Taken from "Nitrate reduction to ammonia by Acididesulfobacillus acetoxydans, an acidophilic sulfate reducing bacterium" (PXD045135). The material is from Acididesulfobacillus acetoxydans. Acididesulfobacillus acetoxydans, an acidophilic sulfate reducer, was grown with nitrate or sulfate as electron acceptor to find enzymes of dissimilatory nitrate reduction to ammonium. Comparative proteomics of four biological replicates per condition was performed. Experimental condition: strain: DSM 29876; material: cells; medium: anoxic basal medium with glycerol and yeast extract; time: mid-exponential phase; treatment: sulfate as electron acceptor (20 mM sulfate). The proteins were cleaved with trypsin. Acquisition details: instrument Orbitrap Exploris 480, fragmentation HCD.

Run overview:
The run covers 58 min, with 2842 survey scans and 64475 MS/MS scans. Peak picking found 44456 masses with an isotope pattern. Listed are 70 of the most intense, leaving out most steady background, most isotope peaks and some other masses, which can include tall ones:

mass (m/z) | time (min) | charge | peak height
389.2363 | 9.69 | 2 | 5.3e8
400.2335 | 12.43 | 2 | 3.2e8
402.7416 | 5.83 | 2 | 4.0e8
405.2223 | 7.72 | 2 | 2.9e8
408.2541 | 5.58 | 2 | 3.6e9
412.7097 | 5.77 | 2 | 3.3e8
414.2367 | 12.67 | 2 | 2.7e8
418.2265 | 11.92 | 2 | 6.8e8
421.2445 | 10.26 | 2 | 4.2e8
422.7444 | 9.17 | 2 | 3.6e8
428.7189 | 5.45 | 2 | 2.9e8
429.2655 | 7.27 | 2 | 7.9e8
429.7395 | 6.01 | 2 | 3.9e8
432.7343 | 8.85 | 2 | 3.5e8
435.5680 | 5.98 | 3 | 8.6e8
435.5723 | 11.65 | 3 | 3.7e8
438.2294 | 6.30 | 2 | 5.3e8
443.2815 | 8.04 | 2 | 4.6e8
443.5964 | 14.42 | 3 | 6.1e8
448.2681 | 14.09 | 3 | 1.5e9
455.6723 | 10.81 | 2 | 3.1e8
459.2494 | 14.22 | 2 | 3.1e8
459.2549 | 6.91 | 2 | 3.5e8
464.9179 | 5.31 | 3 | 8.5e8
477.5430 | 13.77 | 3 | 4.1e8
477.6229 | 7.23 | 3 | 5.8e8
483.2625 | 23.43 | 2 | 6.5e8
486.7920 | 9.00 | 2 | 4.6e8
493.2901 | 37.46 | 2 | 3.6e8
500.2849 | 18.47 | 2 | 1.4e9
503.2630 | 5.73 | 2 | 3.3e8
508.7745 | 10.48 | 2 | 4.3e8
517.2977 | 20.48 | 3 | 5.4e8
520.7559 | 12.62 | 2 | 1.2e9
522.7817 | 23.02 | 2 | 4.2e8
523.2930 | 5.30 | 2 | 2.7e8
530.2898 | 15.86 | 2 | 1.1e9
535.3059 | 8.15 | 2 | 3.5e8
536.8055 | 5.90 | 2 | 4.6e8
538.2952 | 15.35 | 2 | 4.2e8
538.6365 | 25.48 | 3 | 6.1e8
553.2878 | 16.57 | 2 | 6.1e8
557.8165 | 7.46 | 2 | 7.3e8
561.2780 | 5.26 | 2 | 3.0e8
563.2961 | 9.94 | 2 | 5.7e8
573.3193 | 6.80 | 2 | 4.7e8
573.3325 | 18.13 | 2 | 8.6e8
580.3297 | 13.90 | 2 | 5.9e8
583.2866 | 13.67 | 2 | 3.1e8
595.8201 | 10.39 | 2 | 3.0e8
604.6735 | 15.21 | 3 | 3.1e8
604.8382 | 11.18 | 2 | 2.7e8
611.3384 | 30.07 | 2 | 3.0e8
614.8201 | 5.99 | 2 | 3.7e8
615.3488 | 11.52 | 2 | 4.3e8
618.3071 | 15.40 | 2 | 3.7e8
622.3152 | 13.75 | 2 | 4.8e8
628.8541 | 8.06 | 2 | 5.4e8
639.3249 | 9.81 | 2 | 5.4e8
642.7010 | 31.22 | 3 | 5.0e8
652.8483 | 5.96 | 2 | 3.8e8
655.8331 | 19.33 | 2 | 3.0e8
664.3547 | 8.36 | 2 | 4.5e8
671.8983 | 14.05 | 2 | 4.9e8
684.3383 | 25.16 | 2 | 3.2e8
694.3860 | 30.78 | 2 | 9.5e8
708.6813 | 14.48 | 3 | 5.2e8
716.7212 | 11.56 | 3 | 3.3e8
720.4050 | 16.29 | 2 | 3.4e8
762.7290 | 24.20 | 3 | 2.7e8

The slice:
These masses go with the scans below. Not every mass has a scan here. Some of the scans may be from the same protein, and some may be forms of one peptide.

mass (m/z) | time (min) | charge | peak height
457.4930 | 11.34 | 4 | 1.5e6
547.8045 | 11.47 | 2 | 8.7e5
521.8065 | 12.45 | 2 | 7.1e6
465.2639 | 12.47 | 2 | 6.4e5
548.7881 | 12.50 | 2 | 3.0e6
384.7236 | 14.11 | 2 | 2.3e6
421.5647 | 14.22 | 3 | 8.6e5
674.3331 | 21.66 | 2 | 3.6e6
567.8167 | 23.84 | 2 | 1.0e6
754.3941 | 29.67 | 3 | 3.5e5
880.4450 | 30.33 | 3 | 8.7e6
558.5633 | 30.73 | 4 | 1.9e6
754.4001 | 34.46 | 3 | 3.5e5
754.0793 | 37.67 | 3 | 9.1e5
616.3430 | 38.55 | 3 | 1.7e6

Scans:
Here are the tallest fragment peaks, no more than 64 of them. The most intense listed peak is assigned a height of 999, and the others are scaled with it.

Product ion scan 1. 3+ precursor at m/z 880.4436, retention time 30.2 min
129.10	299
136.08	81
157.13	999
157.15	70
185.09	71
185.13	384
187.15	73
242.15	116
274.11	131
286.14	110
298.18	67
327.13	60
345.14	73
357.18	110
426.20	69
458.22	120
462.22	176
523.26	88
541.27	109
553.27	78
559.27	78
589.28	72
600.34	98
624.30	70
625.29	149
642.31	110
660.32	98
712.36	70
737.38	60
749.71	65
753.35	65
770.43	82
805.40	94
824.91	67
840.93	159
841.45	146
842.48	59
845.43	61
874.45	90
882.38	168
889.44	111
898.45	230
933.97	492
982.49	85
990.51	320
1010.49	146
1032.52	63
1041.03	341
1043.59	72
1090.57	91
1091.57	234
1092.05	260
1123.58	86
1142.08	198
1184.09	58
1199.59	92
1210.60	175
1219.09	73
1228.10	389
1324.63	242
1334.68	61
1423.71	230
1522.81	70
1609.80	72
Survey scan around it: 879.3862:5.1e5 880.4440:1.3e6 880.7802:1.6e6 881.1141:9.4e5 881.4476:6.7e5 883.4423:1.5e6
Matches:
- ALGDTTTLADASVVNSLKEQYKDEA [near certain, 99%]
Source protein: Acetyl-coenzyme A synthetase (acsA, A0A8S0W2W4)
Peak assignments:
- 136.08: imm(Y)
- 157.13: a2
- 185.13: b2
- 242.15: b3
- 274.11: int GDT
- 286.14: int LGD
- 345.14: int ADAS
- 357.18: b4
- 458.22: b5
- 462.22: y4
- 541.27: b6-H2O
- 553.27: y9-H2O 2+
- 559.27: b6
- 625.29: y5
- 642.31: b7-H2O
- 660.32: b7
- 712.36: y12 2+
- 753.35: y6
- 805.40: y14 2+
- 840.93: y15 2+
- 882.38: y7
- 889.44: y16-H2O 2+
- 898.45: y16 2+
- 933.97: y17 2+
- 990.51: y18 2+
- 1010.49: y8
- 1032.52: y19-NH3 2+
- 1041.03: y19 2+
- 1123.58: y9
- 1142.08: y21 2+
- 1199.59: y22 2+
- 1210.60: y10
- 1219.09: y23-H2O 2+
- 1228.10: y23 2+
- 1324.63: y11
- 1423.71: y12
- 1609.80: y14

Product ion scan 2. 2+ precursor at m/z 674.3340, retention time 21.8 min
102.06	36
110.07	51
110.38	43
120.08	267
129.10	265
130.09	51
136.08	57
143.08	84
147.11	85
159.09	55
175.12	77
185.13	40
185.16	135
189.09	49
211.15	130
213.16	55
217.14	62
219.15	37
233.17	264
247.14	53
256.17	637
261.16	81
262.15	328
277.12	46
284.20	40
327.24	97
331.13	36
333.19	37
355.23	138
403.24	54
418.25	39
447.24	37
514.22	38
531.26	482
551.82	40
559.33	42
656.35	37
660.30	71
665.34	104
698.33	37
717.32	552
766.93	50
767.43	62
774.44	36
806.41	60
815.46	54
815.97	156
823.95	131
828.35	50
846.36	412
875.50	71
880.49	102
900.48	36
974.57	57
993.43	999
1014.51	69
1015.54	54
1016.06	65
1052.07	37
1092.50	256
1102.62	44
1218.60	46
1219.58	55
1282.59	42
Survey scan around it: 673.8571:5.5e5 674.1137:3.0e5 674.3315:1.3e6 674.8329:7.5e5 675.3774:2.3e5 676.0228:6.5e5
Matches:
- AALVFEGEPGDSR [near certain, 99%]
Source protein: Acetyl-coenzyme A synthetase (acsA, A0A8S0W2W4)
Peak assignments:
- 102.06: imm(E)
- 120.08: imm(F)
- 143.08: b2
- 175.12: y1
- 185.13: int AL
- 185.16: int LV-CO
- 213.16: int LV
- 219.15: int VF-CO
- 247.14: int VF
- 256.17: b3
- 262.15: y2
- 277.12: int FE
- 284.20: int ALV
- 327.24: a4
- 355.23: b4
- 514.22: y5-NH3
- 531.26: y5
- 660.30: y6
- 717.32: y7
- 828.35: y8-H2O
- 846.36: y8
- 993.43: y9
- 1092.50: y10

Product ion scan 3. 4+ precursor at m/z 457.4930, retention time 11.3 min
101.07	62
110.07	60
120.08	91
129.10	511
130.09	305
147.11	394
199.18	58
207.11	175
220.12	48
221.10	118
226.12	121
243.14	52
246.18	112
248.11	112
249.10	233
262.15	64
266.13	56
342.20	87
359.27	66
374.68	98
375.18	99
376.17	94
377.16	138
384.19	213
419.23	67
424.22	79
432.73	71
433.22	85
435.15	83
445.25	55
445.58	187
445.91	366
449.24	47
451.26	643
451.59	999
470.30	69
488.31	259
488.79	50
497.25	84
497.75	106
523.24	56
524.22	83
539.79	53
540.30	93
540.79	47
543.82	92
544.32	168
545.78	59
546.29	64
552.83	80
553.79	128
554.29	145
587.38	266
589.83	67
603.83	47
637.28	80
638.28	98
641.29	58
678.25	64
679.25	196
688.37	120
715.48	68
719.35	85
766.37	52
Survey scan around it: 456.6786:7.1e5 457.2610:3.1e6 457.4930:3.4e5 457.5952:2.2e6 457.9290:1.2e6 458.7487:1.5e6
Matches:
- LGEAPSHGKPIVTYDSR [toss-up, 45%]
Source protein: Sporulation initiation inhibitor protein Soj (DEACI_0443, A0A8S0WL41), if the peptide is right
Peak assignments:
- 110.07: imm(H)
- 262.15: y2
- 375.18: b8 2+
- 539.79: y9 2+
- 641.29: y5
Probably co-isolated: QHQFNKVELVK, 3+, precursor 457.26. Ions: y1 147.11, y2 246.18, b2 266.13, y3 359.27, y4 488.31, y5 587.38, y6 715.48

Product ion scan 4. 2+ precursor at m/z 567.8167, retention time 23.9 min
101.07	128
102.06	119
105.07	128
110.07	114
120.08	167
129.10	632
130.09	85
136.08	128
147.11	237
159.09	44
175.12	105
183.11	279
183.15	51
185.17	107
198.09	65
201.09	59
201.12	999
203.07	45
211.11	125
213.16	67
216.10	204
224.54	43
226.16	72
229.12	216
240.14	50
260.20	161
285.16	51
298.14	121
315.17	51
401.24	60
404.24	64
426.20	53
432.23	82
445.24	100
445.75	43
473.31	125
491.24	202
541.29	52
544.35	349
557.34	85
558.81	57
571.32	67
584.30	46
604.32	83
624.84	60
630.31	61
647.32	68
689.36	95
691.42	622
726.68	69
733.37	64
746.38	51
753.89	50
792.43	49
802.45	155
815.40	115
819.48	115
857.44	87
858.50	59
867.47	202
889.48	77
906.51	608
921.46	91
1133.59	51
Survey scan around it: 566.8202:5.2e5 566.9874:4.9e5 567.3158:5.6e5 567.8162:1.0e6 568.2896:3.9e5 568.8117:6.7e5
Matches:
- EVSQFANVLK [near certain, 99%]
Source protein: Acetyl-coenzyme A synthetase (acsA, A0A8S0W2W4)
Peak assignments:
- 101.07: imm(Q)
- 102.06: a1
- 120.08: imm(F)
- 129.10: y1-H2O
- 130.09: y1-NH3
- 147.11: y1
- 185.17: int VL-CO
- 198.09: int SQ-H2O
- 201.12: a2
- 211.11: b2-H2O
- 213.16: int VL
- 216.10: int SQ
- 229.12: b2
- 260.20: y2
- 285.16: int ANV
- 298.14: b3-H2O
- 315.17: int VSQ
- 426.20: b4-H2O
- 432.23: int FANV
- 445.24: y8-NH3 2+
- 473.31: y4
- 544.35: y5
- 558.81: p-H2O 2+
- 691.42: y6
- 802.45: y7-NH3
- 819.48: y7
- 889.48: y8-NH3
- 906.51: y8

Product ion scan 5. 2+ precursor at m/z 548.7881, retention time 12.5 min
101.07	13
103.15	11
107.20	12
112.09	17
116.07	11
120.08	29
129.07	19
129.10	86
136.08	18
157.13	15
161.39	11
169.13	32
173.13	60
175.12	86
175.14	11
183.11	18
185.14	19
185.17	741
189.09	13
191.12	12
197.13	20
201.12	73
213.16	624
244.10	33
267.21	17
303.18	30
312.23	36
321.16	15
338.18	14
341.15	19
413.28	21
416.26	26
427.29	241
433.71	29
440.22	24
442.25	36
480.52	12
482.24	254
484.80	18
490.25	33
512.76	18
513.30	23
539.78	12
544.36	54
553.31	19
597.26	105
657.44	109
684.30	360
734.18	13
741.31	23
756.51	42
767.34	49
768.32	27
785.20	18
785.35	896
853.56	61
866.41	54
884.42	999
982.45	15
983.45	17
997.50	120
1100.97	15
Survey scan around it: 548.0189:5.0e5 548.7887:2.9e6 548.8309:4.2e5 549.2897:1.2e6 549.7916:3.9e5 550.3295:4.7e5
Matches:
- VLVTSDGSYR [near certain, 99%]
Source protein: Acetyl-coenzyme A synthetase (acsA, A0A8S0W2W4)
Peak assignments:
- 112.09: imm(R-NH3)
- 136.08: imm(Y)
- 173.13: int VT-CO
- 175.12: y1
- 183.11: int VT-H2O
- 185.17: a2
- 189.09: int TS
- 201.12: int VT
- 213.16: b2
- 312.23: b3
- 321.16: y2-NH3
- 413.28: b4
- 433.71: y8-H2O 2+
- 482.24: y4
- 490.25: y9-H2O 2+
- 539.78: p-H2O 2+
- 597.26: y5
- 684.30: y6
- 767.34: y7-H2O
- 768.32: y7-NH3
- 785.35: y7
- 866.41: y8-H2O
- 884.42: y8
- 997.50: y9
Probably co-isolated: AGDPVLKIQR, 2+, precursor 548.83. Ions: b2 129.07, b3 244.10, y2 303.18, b4 341.15, y3 416.26, y4 544.36, y5 657.44, y7 853.56

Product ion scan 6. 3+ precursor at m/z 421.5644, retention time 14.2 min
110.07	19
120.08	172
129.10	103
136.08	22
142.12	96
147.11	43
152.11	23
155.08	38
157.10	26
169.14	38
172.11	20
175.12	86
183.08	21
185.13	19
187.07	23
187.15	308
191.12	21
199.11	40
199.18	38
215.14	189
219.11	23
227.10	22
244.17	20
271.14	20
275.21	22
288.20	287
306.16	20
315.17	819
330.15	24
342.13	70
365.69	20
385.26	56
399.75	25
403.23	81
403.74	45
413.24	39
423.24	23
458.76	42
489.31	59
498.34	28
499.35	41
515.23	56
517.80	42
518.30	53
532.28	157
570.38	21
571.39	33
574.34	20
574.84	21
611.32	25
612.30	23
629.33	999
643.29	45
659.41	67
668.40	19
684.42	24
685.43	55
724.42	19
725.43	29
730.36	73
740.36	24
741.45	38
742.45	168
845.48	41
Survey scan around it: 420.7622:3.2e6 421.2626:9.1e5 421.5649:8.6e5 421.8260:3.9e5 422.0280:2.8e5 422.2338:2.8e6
Matches:
- QAFADAGLDVKK [very likely, 90%]
Source protein: Heterodisulfide reductase subunit A-like protein (DEACI_1460, A0A8S0W859)
Peak assignments:
- 120.08: imm(F)
- 129.10: y1-H2O
- 147.11: y1
- 172.11: a2
- 183.08: b2-NH3
- 275.21: y2
- 330.15: b3-NH3
- 423.24: y8 2+
- 458.76: y9 2+
- 489.31: y4
- 515.23: b5-H2O
- 643.29: b7-H2O
- 659.41: y6
- 845.48: y8

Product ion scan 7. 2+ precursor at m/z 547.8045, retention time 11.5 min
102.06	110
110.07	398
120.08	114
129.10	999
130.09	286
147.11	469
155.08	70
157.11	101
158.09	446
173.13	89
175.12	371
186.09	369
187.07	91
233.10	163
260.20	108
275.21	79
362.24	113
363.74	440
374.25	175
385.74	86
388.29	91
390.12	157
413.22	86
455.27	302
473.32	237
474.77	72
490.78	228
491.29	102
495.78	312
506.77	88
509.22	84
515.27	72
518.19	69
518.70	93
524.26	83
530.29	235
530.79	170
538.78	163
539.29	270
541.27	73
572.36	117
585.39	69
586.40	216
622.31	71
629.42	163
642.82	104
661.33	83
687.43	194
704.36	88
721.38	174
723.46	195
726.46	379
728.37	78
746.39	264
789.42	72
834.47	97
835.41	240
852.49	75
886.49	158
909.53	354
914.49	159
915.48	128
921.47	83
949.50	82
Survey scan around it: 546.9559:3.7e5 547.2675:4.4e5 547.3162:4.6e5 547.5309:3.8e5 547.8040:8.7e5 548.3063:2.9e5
Matches:
- NAGEHLVNLK [near certain, 99%]
Source protein: CheY-like superfamily (DEACI_1007, A0A8S0WM70)
Peak assignments:
- 102.06: imm(E)
- 110.07: imm(H)
- 129.10: y1-H2O
- 130.09: y1-NH3
- 147.11: y1
- 158.09: a2
- 186.09: b2
- 260.20: y2
- 362.24: y6 2+
- 374.25: y3
- 455.27: y8 2+
- 473.32: y4
- 490.78: y9 2+
- 509.22: b5
- 539.29: p-NH3 2+
- 586.40: y5
- 622.31: b6
- 721.38: b7
- 723.46: y6
- 834.47: y7-H2O
- 835.41: b8
- 852.49: y7
- 909.53: y8

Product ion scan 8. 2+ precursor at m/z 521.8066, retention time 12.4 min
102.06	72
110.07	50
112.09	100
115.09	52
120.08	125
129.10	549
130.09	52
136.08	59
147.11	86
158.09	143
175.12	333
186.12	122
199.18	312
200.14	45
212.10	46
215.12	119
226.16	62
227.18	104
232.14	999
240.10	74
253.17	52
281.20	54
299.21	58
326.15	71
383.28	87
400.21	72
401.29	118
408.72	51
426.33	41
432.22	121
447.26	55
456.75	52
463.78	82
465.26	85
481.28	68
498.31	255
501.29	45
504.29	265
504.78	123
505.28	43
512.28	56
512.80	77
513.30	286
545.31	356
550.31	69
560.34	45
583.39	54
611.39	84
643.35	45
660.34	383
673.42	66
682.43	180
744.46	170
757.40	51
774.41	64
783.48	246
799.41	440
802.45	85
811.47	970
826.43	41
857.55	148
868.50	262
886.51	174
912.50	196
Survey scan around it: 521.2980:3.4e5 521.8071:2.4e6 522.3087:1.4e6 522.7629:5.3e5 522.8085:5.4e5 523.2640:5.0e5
Matches:
- LLRDIAEGR [near certain, 99%]
Source protein: Acetyl-coenzyme A synthetase (acsA, A0A8S0W2W4)
Peak assignments:
- 102.06: imm(E)
- 112.09: imm(R-NH3)
- 158.09: y1-NH3
- 175.12: y1
- 199.18: a2
- 215.12: y2-NH3
- 227.18: b2
- 232.14: y2
- 383.28: b3
- 400.21: y7-NH3 2+
- 408.72: y7 2+
- 432.22: y4
- 456.75: y8-NH3 2+
- 465.26: y8 2+
- 481.28: b4-NH3
- 498.31: b4
- 512.80: p-H2O 2+
- 513.30: p-NH3 2+
- 545.31: y5
- 611.39: b5
- 660.34: y6
- 682.43: b6
- 783.48: a7
- 799.41: y7-NH3
- 811.47: b7
- 868.50: b8
- 912.50: y8-NH3
Probably co-isolated: GKLALIATQK, 2+, precursor 521.84. Ions: y1 147.11, b2 186.12, b3 299.21, y4 447.26, y5 560.34, y8 857.55

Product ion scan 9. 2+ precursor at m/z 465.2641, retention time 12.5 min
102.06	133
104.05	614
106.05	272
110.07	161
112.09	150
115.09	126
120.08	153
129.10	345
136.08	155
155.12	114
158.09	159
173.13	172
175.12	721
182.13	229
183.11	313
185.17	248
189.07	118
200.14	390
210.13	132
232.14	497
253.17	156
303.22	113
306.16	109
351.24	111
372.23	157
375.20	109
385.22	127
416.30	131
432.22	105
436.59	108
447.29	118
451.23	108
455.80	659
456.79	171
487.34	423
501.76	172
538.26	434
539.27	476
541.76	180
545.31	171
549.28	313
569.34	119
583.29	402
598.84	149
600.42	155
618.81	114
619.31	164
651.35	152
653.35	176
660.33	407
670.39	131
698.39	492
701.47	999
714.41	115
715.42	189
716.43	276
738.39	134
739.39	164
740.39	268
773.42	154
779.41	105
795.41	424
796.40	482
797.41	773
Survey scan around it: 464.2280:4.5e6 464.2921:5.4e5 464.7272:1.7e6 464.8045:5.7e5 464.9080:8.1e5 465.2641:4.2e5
Relative to scan 8, this peptide measures about 113.09 Da lighter. The two peak together, so the shorter may have broken off the longer in the ion source. Recurring here: scan 8's y1, y2, y4, y5 and y6. Shifted by that mass: that scan's b4 to 385.22 (b3 here), b6 to 569.34 (b5 here), b7 to 698.39 (b6 here).
Matches:
- LRDIAEGR [near certain, 99%]
Source protein: Acetyl-coenzyme A synthetase (acsA, A0A8S0W2W4)
Peak assignments:
- 102.06: imm(E)
- 112.09: imm(R-NH3)
- 158.09: y1-NH3
- 175.12: y1
- 232.14: y2
- 253.17: b2-NH3
- 385.22: b3
- 432.22: y4
- 545.31: y5
- 569.34: b5
- 660.33: y6
- 670.39: a6
- 698.39: b6
- 738.39: b7-NH3

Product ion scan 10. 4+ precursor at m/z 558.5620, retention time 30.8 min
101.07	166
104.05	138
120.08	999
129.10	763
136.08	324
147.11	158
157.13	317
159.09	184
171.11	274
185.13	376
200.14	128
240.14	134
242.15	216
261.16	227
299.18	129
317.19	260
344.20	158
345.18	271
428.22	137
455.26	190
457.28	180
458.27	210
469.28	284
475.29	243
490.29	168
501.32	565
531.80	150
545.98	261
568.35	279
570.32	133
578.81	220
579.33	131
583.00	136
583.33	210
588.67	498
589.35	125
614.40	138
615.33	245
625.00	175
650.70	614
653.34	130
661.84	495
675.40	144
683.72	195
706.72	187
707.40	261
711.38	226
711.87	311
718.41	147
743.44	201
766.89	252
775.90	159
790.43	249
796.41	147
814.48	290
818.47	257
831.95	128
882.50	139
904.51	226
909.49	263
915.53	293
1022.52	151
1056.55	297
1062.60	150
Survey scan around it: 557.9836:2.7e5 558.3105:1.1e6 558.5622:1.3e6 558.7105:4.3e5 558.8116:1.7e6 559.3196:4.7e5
Matches:
- IGALARPDDIFFTAELPKTR [near certain, 99%]
Source protein: Acetyl-coenzyme A synthetase (acsA, A0A8S0W2W4)
Peak assignments:
- 120.08: imm(F)
- 171.11: b2
- 242.15: b3
- 458.27: y8 2+
- 501.32: y4
- 531.80: y9 2+
- 614.40: y5
- 706.72: y19 3+
- 743.44: y6
- 814.48: y7
- 909.49: b9
- 915.53: y8
- 1062.60: y9
Probably co-isolated: LAGGVAVIQVGAATETEMKEKK, 4+, precursor 558.31. Ions: y1 147.11, b2 185.13, b4 299.18, b6 469.28, b7 568.35, y8 1022.52

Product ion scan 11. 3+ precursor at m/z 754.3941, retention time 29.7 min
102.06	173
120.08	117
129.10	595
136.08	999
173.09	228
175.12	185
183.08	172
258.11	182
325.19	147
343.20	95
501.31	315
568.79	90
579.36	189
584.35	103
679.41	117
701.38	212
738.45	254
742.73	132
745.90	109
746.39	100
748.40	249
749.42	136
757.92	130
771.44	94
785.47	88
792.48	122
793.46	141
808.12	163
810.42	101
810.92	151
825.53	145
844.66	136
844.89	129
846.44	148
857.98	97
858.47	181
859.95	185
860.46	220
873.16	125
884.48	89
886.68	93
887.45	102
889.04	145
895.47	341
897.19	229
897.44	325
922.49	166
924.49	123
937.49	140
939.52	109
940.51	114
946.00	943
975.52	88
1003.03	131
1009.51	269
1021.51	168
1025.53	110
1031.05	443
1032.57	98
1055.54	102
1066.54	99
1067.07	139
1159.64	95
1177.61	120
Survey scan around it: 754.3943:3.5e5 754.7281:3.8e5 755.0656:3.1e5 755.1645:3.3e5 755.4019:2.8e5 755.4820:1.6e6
Matches:
- EAGLTAVERDTYYNVIKRY [near certain, 99%]
Source protein: Aminodeoxyfutalosine synthase (mqnE, A0A8S0XBF4)
Peak assignments:
- 102.06: a1
- 136.08: imm(Y)
- 173.09: a2
- 183.08: b2-H2O
- 258.11: b3
- 343.20: int AGLT
- 579.36: y4
- 745.90: y11 2+
- 748.40: p-H2O 3+
- 792.48: y6
- 810.42: y12 2+
- 810.92: y12 2+ 13C
- 859.95: y13 2+
- 895.47: y14 2+
- 937.49: y15-NH3 2+
- 946.00: y15 2+
- 1031.05: y17 2+

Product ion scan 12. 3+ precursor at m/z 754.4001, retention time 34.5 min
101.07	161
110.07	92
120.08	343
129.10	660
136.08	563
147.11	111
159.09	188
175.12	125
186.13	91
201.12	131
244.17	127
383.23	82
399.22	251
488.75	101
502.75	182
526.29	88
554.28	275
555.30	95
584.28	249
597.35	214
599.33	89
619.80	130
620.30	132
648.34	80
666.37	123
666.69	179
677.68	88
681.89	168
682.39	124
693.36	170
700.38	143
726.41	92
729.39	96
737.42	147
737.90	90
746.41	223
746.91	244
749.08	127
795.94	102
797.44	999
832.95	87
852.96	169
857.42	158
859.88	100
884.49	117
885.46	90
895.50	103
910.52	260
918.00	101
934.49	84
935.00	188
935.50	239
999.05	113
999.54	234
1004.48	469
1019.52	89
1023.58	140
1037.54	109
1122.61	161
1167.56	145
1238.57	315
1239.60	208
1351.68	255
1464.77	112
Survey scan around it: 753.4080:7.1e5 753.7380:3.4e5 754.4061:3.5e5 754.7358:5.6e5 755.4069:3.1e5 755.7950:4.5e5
Matches:
- RLQDETGGFYALIPTAFHPK [near certain, 99%]
Source protein: Aminodeoxyfutalosine synthase (mqnE, A0A8S0XBF4)
Peak assignments:
- 101.07: imm(Q)
- 110.07: imm(H)
- 120.08: imm(F)
- 129.10: y1-H2O
- 136.08: imm(Y)
- 147.11: y1
- 244.17: y2
- 399.22: y7 2+
- 502.75: b9 2+
- 554.28: int PTAFH
- 584.28: b10 2+
- 599.33: y5
- 619.80: b11 2+
- 620.30: b11 2+ 13C
- 700.38: y6
- 797.44: y7
- 857.42: b8
- 910.52: y8
- 1004.48: b9
- 1167.56: b10
- 1238.57: b11
- 1351.68: b12
- 1464.77: b13

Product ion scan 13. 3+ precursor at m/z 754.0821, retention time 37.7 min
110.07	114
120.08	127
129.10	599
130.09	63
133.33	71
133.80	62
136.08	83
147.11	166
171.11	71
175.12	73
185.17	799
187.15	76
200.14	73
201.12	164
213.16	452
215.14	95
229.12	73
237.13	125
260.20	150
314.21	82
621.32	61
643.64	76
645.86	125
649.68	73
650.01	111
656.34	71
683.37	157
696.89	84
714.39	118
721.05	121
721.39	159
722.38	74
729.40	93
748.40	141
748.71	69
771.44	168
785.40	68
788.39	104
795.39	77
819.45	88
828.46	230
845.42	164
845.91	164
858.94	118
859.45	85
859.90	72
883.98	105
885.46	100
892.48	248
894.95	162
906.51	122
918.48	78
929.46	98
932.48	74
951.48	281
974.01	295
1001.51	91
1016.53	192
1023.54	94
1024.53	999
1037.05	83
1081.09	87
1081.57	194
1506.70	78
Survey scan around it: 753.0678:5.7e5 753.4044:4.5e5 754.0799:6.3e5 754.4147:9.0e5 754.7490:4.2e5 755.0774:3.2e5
Against scan 4, the neutral mass is about 1125.61 Da heavier. Recurring here: that scan's y1, y2 and y8.
Matches:
- VLTYQDLHREVSQFANVLK [near certain, 99%]
Source protein: Acetyl-coenzyme A synthetase (acsA, A0A8S0W2W4)
Peak assignments:
- 110.07: imm(H)
- 120.08: imm(F)
- 129.10: y1-H2O
- 130.09: y1-NH3
- 136.08: imm(Y)
- 147.11: y1
- 185.17: a2
- 187.15: int LT-CO
- 201.12: int DL-CO
- 213.16: b2
- 215.14: int LT
- 229.12: int DL
- 260.20: y2
- 314.21: b3
- 645.86: y11 2+
- 649.68: y16 3+
- 650.01: y16 3+ 13C
- 714.39: y12 2+
- 748.40: p-NH3 3+
- 785.40: b13 2+
- 819.45: y14-H2O 2+
- 828.46: y14 2+
- 858.94: b14 2+
- 883.98: y15-NH3 2+
- 885.46: b15-H2O 2+
- 892.48: y15 2+
- 906.51: y8
- 951.48: b16 2+
- 974.01: y16 2+
- 1024.53: y17 2+
- 1081.09: y18 2+

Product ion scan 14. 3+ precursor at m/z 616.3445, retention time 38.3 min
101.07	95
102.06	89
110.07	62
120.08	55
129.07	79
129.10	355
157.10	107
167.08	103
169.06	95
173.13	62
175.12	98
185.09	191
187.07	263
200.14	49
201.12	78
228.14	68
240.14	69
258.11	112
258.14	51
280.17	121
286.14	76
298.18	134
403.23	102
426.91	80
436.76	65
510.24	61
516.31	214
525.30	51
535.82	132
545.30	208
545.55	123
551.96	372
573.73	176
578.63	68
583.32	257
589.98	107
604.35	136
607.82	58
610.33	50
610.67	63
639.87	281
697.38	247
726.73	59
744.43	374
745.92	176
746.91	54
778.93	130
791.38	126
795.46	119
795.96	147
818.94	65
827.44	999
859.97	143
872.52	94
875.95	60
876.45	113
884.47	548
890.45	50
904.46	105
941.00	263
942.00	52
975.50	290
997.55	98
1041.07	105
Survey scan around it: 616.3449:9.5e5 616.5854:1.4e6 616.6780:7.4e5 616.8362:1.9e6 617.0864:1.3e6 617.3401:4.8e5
Matches:
- GAEVYRDLAKEVLERV [near certain, 99%]
Source protein: Sporulation initiation inhibitor protein Soj (DEACI_0443, A0A8S0WL41)
Peak assignments:
- 101.07: a2
- 102.06: imm(E)
- 129.07: b2
- 258.11: b3
- 403.23: y3
- 436.76: y7 2+
- 516.31: y4
- 607.82: b11-H2O 2+
- 610.33: p-H2O 3+
- 610.67: p-NH3 3+
- 744.43: y6
- 745.92: y12 2+
- 791.38: b7
- 795.46: y13 2+
- 795.96: y13 2+ 13C
- 859.97: y14 2+
- 872.52: y7
- 904.46: b8
- 975.50: b9

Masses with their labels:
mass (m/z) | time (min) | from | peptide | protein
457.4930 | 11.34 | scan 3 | LGEAPSHGKPIVTYDSR (only a guess) | Sporulation initiation inhibitor protein Soj (A0A8S0WL41), if the peptide is right
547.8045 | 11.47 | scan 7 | NAGEHLVNLK | CheY-like superfamily (A0A8S0WM70)
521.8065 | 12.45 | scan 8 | LLRDIAEGR | acsA
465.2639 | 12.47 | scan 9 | LRDIAEGR | acsA
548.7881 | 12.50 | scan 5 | VLVTSDGSYR | acsA
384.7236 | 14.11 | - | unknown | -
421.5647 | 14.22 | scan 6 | QAFADAGLDVKK | Heterodisulfide reductase subunit A-like protein (A0A8S0W859)
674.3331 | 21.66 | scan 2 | AALVFEGEPGDSR | acsA
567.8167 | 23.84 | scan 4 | EVSQFANVLK | acsA
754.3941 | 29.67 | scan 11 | EAGLTAVERDTYYNVIKRY | mqnE
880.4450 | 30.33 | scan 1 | ALGDTTTLADASVVNSLKEQYKDEA | acsA
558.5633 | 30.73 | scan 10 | IGALARPDDIFFTAELPKTR | acsA
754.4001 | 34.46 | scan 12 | RLQDETGGFYALIPTAFHPK | mqnE
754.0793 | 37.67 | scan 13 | VLTYQDLHREVSQFANVLK | acsA
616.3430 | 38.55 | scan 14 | GAEVYRDLAKEVLERV | Sporulation initiation inhibitor protein Soj (A0A8S0WL41)

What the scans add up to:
- Scans 1, 2, 4, 5, 8, 9, 10 and 13: 8 peptides of Acetyl-coenzyme A synthetase (acsA, A0A8S0W2W4). These scans cover residues 96-127, 184-193, 587-606 and 614-647 of its 647 residues.
- Scans 11 and 12: 2 peptides of Aminodeoxyfutalosine synthase (mqnE, A0A8S0XBF4). These scans cover residues 238-257 and 344-362 of its 362 residues.